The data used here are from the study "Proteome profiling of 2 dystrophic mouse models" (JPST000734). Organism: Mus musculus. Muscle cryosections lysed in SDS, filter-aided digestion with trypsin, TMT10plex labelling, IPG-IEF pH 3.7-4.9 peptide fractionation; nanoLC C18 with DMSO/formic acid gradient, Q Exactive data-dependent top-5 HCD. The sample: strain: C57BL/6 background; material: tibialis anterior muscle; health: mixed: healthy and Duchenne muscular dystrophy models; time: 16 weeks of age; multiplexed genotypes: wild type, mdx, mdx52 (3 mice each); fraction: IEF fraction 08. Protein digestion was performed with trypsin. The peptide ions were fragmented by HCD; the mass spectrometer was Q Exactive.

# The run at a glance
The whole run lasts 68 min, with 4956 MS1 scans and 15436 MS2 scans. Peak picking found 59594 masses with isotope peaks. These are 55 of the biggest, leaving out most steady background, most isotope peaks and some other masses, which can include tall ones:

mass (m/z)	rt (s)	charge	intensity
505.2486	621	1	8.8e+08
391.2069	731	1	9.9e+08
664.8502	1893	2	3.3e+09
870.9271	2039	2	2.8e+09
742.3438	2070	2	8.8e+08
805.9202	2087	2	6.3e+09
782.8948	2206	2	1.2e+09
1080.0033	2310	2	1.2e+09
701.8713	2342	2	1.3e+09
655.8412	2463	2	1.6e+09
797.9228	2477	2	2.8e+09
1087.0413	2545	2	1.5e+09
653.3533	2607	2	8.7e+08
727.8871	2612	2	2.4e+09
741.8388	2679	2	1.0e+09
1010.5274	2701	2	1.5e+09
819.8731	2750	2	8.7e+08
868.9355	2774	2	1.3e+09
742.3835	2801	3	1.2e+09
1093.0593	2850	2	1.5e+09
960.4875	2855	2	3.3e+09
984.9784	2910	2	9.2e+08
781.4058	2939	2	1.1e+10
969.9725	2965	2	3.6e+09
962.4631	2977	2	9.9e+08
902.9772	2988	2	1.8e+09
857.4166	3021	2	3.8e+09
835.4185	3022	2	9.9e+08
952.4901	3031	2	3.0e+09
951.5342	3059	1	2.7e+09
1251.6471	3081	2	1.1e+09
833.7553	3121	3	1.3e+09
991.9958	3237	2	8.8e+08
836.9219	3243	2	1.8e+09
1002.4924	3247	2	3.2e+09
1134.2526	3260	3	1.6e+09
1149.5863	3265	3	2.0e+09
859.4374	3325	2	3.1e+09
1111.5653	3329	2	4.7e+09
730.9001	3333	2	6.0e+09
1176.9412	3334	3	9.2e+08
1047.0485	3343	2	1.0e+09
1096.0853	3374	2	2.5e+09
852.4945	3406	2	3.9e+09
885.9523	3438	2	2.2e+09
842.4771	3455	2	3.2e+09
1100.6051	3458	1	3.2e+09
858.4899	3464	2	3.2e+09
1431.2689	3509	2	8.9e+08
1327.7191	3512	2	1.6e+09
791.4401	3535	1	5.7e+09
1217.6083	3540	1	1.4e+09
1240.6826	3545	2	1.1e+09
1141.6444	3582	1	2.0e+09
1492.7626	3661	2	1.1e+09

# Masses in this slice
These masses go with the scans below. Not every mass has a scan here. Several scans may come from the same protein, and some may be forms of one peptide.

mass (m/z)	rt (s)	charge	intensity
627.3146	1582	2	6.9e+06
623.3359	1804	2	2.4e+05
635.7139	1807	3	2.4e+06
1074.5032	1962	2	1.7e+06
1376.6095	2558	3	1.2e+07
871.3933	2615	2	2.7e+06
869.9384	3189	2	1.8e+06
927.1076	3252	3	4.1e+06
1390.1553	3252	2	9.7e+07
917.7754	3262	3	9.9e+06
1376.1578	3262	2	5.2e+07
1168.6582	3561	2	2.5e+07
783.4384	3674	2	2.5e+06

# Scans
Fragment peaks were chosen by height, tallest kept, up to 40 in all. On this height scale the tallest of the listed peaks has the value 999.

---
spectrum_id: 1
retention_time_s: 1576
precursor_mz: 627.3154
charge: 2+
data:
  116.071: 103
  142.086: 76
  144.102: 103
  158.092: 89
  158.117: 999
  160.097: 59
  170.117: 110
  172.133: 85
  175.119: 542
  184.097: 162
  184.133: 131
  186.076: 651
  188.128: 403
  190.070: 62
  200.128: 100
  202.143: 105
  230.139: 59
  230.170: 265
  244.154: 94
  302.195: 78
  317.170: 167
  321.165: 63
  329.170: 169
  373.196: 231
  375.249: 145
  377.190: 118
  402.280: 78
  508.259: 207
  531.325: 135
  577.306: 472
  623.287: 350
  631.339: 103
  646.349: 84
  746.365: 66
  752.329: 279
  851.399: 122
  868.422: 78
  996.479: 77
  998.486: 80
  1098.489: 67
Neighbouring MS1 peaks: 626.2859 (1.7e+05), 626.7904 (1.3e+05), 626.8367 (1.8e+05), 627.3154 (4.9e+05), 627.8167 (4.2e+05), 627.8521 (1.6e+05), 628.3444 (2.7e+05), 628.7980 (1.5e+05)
Peak identities: 175.119 y1 +R | 631.339 y4 +EVK(succ) | 746.365 y5 +D | 508.259 b2 +(tmt)-YD | 623.287 b3 +D | 752.329 b4 +E | 851.399 b5 +V | 158.092 y1-NH3 | 230.170 tag ion
ID: (tmt)-YDDEVK(succ)R
Match probability: 0.90

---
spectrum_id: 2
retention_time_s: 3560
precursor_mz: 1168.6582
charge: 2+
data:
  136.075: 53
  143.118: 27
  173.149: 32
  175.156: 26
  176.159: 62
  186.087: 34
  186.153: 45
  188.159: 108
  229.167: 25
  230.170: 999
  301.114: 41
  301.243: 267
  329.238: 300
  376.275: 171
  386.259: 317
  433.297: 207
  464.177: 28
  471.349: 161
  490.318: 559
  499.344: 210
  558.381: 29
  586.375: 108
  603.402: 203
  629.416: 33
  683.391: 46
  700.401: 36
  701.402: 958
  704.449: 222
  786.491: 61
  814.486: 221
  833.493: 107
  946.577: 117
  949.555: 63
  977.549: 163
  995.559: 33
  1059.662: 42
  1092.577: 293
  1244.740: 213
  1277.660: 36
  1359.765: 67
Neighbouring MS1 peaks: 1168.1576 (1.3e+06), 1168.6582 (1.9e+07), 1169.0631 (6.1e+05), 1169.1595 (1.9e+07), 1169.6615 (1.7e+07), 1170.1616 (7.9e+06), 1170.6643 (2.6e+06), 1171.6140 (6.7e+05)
Peak identities: 376.275 y1 +K(tmt) | 433.297 y2 +G | 490.318 y3 +G | 603.402 y4 +I | 704.449 y5 +T | 833.493 y6 +E | 946.577 y7 +L | 1059.662 y8 +I | 1244.740 y10 +GQ | 1359.765 y11 +N(deam) | 329.238 b1 +(tmt)-V | 386.259 b2 +G | 499.344 b3 +L | 586.375 b4 +S | 701.402 b5 +D | 814.486 b6 +L | 977.549 b7 +Y | 1092.577 b8 +N(deam) | 1277.660 b10 +GQ | 683.391 b5-H2O | 301.243 a1 | 471.349 a3 | 558.381 a4 | 786.491 a6 | 949.555 a7 | 186.087 internal GQ | 301.114 internal N(deam)GQ | 464.177 internal YN(deam)GQ | 136.075 imm(Y) | 230.170 tag ion
ID: (tmt)-VGLSDLYN(deam)GQILETIGGK(tmt)
Match probability: 0.99

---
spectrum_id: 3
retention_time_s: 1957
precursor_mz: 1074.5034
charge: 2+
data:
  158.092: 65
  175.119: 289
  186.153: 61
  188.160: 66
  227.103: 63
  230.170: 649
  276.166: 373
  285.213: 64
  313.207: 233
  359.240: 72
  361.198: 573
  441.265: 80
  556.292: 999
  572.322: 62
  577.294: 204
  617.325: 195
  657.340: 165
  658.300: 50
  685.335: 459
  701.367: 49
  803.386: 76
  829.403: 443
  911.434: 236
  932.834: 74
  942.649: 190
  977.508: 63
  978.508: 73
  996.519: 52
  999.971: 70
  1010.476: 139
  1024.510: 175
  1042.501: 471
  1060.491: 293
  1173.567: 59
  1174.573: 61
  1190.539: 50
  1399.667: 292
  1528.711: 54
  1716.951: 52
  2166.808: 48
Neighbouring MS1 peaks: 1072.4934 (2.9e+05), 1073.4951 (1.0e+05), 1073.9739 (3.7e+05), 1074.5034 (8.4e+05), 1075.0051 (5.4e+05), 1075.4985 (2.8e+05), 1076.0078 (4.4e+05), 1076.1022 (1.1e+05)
Peak identities: 175.119 y1 +R | 276.166 y2 +T | 577.294 y5 +ATE | 803.386 y7 +PE | 1060.491 y10 +P(ox)GS | 1173.567 y11 +L | 1399.667 y13 +PE | 1528.711 y14 +E | 158.092 y1-NH3 | 441.265 b2-CH4SO | 556.292 b3-CH4SO | 685.335 b4-CH4SO | 911.434 b6-CH4SO | 1024.510 b7-CH4SO | 1042.501 prec-CH4SO^2 | 230.170 tag ion | 1174.573 y11 isotope
ID: (tmt)-M(ox)QDEPELP(ox)GSPEATETR
Match probability: 0.70

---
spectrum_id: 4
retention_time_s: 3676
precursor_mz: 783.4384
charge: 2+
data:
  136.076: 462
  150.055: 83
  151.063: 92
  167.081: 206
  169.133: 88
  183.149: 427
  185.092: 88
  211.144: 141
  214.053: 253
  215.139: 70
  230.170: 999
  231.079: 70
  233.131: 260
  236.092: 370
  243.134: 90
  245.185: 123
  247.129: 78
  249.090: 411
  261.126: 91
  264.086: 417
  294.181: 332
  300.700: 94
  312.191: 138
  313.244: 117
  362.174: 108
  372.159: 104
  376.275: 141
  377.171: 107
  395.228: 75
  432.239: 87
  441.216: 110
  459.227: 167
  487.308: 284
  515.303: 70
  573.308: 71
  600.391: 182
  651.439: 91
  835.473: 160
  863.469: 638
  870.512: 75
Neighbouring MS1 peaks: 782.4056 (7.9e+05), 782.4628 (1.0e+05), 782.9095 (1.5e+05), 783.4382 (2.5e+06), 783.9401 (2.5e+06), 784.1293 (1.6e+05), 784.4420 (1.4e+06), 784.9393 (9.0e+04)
Peak identities: nothing assigned
ID: no peptide assigned

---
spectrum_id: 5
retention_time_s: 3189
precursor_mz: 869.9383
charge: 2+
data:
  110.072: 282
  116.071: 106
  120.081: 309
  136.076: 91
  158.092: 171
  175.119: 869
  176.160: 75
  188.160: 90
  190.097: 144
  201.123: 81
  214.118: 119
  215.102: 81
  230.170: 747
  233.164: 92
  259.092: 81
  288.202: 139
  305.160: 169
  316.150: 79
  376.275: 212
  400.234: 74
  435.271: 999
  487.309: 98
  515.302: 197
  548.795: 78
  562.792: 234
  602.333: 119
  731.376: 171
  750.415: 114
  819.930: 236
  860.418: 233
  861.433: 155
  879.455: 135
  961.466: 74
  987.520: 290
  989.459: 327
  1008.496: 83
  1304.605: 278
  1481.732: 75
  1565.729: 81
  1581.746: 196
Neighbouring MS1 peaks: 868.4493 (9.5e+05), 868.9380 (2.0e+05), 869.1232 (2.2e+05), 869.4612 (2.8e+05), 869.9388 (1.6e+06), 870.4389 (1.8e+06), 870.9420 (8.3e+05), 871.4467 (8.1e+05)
Peak identities: 175.119 y1 +R | 435.271 y3 +LF | 750.415 y6 +LSD | 879.455 y7 +E | 1008.496 y8 +E | 515.302 b2 +(tmt)-GK(succ) | 602.333 b3 +S | 731.376 b4 +E | 860.418 b5 +E | 989.459 b6 +E | 1304.605 b9 +LSD | 158.092 y1-NH3 | 305.160 y2-NH3 | 487.309 a2 | 961.466 a6 | 201.123 internal LS | 259.092 internal EE | 316.150 internal K(succ)S | 120.081 imm(F) | 230.170 tag ion
ID: (tmt)-GK(succ)SEEELSDLFR
Match probability: 0.90

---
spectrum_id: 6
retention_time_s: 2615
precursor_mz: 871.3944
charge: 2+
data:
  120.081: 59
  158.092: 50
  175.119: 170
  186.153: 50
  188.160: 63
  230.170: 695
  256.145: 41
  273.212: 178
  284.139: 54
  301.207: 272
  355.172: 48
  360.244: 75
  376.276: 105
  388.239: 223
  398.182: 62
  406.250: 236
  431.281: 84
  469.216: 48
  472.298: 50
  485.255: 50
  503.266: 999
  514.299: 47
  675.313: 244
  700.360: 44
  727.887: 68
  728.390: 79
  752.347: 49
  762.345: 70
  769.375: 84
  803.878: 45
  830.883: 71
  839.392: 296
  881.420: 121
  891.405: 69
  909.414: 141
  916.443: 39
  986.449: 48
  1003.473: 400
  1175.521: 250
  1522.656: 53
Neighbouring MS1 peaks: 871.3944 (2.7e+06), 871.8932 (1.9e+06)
Peak identities: 175.119 y1 +R | 301.207 b1 +(tmt)-A | 388.239 b2 +S | 503.266 b3 +N(deam) | 675.313 b5 +GD | 762.345 b6 +S | 909.414 b7 +F | 158.092 y1-NH3 | 769.375 y6-CH4SO | 916.443 y7-CH4SO | 1003.473 y8-CH4SO | 485.255 b3-H2O | 891.405 b7-H2O | 1175.521 b9-NH3 | 273.212 a1 | 360.244 a2 | 881.420 a7 | 839.392 prec-CH4SO^2 | 256.145 internal PW-CO | 284.139 internal PW | 398.182 internal PWN | 120.081 imm(F) | 230.170 tag ion
ID: (tmt)-ASN(deam)GDSFPWNNM(ox)R
Match probability: 0.60
Next best: (tmt)-ASN(deam)GDSFPW(ox)NNMR (0.25); (tmt)-ASN(deam)GDSFP(ox)WNNMR (0.10)

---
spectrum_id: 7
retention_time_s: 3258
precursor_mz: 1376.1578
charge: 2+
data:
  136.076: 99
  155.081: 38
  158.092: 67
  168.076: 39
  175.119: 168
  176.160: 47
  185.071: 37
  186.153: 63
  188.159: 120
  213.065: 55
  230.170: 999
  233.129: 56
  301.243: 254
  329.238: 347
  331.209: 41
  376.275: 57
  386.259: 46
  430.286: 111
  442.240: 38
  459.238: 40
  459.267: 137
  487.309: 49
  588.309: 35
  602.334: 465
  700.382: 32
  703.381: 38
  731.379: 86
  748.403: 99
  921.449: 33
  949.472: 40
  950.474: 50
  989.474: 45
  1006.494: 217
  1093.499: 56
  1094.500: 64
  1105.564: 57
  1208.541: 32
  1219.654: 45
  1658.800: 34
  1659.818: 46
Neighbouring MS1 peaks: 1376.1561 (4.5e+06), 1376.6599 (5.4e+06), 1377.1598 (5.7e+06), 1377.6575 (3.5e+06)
Peak identities: 175.119 y1 +R | 331.209 y3 +GV | 459.267 y4 +Q | 588.309 y5 +E | 949.472 y8 +PYT | 1006.494 y9 +G | 1105.564 y10 +V | 329.238 b1 +(tmt)-V | 430.286 b2 +T | 487.309 b3 +G | 602.334 b4 +D | 731.379 b5 +E | 921.449 b6 +W(kyn) | 1093.499 b8 +GD | 158.092 y1-NH3 | 442.240 y4-NH3 | 989.474 y9-NH3 | 301.243 a1 | 703.381 a5 | 155.081 internal GP | 136.076 imm(Y) | 230.170 tag ion | 1094.500 b8 isotope
ID: (tmt)-VTGDEW(kyn)GDNYYLVGPYTEQGVR
Match probability: 0.90

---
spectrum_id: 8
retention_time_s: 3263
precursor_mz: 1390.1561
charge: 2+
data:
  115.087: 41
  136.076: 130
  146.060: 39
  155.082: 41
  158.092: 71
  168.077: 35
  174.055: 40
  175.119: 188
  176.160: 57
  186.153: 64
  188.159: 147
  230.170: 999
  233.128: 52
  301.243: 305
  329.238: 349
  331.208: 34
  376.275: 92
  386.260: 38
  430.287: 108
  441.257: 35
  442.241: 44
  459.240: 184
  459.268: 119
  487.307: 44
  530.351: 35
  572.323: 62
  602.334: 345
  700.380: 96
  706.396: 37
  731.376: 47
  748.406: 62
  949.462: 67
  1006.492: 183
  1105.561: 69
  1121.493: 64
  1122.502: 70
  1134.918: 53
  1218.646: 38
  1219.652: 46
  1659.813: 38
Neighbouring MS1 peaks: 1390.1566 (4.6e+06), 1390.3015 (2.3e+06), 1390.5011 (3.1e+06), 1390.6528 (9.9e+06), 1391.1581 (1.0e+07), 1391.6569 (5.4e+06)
Relative to scan 7, this peptide measures about 28.00 Da heavier. Recurring here: that scan's b3, b4, b5, y1, y3, y4, y9 and y10. Shifted by that mass: that scan's b8 to 1121.493.
Peak identities: 175.119 y1 +R | 331.208 y3 +GV | 459.268 y4 +Q | 1006.492 y9 | 1105.561 y10 +V | 1218.646 y11 +L | 329.238 b1 +(tmt)-V | 430.287 b2 +T | 487.307 b3 +G | 602.334 b4 +D | 731.376 b5 +E | 1121.493 b8 +W(diox)GD | 158.092 y1-NH3 | 441.257 y4-H2O | 442.241 y4-NH3 | 301.243 a1 | 155.082 internal GP | 136.076 imm(Y) | 230.170 tag ion | 1122.502 b8 isotope | 1219.652 y11 isotope
ID: (tmt)-VTGDEW(diox)GDNYYLVGPYTEQGVR
Match probability: 0.85

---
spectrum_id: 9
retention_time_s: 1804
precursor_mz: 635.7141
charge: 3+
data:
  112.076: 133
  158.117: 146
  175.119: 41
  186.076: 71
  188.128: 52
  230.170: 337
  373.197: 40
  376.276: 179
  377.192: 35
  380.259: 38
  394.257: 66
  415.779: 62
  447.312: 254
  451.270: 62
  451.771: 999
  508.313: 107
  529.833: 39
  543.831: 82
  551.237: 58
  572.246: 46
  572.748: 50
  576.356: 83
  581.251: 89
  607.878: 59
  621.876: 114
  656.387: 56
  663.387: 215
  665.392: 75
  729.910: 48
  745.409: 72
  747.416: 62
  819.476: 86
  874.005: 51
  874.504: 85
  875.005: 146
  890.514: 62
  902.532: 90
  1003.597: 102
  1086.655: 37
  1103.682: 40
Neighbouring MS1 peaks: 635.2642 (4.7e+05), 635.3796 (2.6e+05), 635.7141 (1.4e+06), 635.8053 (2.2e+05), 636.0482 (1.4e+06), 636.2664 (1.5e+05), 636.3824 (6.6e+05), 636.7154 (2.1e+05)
Peak identities: 376.276 y1 +K(tmt) | 447.312 y2 +A | 576.356 y3 +E | 663.387 y4 +S | 890.514 y6 +NL | 380.259 b3^2 +(tmt)-AK(tmt)T | 508.313 b6^2 +NAA | 621.876 b8^2 +NL | 665.392 b9^2 +S | 656.387 b9-H2O^2 | 230.170 tag ion
ID: (tmt)-AK(tmt)TNAANLSEAK(tmt)
Match probability: 0.98

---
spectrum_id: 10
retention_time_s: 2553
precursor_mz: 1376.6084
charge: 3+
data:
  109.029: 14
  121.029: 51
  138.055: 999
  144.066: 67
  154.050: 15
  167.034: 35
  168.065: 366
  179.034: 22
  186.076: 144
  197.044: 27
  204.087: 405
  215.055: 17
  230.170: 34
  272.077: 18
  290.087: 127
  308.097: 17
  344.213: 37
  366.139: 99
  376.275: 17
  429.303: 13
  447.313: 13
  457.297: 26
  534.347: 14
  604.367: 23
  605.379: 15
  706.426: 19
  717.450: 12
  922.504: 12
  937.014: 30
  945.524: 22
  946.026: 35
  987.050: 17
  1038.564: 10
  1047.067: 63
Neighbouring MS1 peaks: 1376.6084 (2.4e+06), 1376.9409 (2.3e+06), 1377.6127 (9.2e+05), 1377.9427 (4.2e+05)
Peak identities: 376.275 y1 +K(tmt) | 447.313 y2 +A | 534.347 y3 +S | 605.379 y4 +A | 706.426 y5 +T | 922.504 y7 +SE | 344.213 b1 +(tmt)-N | 457.297 b2 +L | 604.367 b3 +F | 717.450 b4 +L | 1038.564 b7-NH3 | 429.303 a2 | 138.055 HexNAc fragment | 144.066 HexNAc fragment | 168.065 HexNAc-2H2O | 186.076 HexNAc-H2O | 204.087 HexNAc | 290.087 NeuGc-H2O | 308.097 NeuGc | 366.139 HexHexNAc | 945.524 Y0^2 | 1047.067 Y1^2 | 230.170 tag ion | 946.026 Y0^2 isotope
ID: (tmt)-NLFLN(HexNAc4Hex5NeuGc2)HSETASAK(tmt) selected as M+1
Match probability: 0.90

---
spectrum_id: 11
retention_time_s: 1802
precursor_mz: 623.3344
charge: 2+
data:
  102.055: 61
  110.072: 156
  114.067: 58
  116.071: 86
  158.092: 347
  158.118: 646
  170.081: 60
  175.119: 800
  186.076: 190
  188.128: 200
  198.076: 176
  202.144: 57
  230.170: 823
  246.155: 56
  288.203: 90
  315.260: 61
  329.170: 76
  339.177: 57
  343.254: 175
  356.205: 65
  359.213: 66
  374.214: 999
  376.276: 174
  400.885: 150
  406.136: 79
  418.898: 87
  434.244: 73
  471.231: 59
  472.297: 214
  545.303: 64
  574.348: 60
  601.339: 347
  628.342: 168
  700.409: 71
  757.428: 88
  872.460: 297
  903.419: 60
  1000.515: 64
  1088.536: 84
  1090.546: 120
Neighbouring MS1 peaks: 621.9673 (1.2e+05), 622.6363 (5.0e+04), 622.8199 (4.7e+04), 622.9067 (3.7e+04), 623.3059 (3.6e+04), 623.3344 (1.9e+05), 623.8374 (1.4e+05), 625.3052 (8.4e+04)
Peak identities: 175.119 y1 +R | 246.155 y2 +A | 374.214 y3 +Q | 903.419 y8 | 343.254 b1 +(tmt)-L | 472.297 b2 +E | 601.339 b3 +E | 700.409 b4 +V | 757.428 b5 +G | 872.460 b6 +N(deam) | 1000.515 b7 +Q | 158.092 y1-NH3 | 356.205 y3-H2O | 471.231 y4-H2O | 315.260 a1 | 102.055 imm(E) | 230.170 tag ion
ID: (tmt)-LEEVGN(deam)QAR
Match probability: 0.99

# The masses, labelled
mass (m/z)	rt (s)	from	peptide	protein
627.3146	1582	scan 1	(tmt)-YDDEVK(succ)R	Ndufs3
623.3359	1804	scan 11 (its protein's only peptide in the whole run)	(tmt)-LEEVGN(deam)QAR	Apoe (rests on one peptide)
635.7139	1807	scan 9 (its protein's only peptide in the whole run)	(tmt)-AK(tmt)TNAANLSEAK(tmt)	Nrap (rests on one peptide)
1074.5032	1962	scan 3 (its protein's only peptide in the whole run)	(tmt)-M(ox)QDEPELP(ox)GSPEATETR (uncertain)	Jsrp1, if the peptide is right (rests on one peptide)
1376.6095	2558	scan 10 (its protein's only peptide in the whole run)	(tmt)-NLFLN(HexNAc4Hex5NeuGc2)HSETASAK(tmt) selected as M+1	Hp (rests on one peptide)
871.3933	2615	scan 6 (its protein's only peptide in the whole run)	(tmt)-ASN(deam)GDSFPWNNM(ox)R (site uncertain)	Erap1 (rests on one peptide)
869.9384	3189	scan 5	(tmt)-GK(succ)SEEELSDLFR	Tnnc1
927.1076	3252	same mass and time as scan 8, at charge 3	(tmt)-VTGDEW(diox)GDNYYLVGPYTEQGVR	Gys1
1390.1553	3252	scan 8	(tmt)-VTGDEW(diox)GDNYYLVGPYTEQGVR	Gys1
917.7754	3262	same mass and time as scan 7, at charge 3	(tmt)-VTGDEW(kyn)GDNYYLVGPYTEQGVR	Gys1
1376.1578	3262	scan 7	(tmt)-VTGDEW(kyn)GDNYYLVGPYTEQGVR	Gys1
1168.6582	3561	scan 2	(tmt)-VGLSDLYN(deam)GQILETIGGK(tmt)	Postn
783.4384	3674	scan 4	unknown	-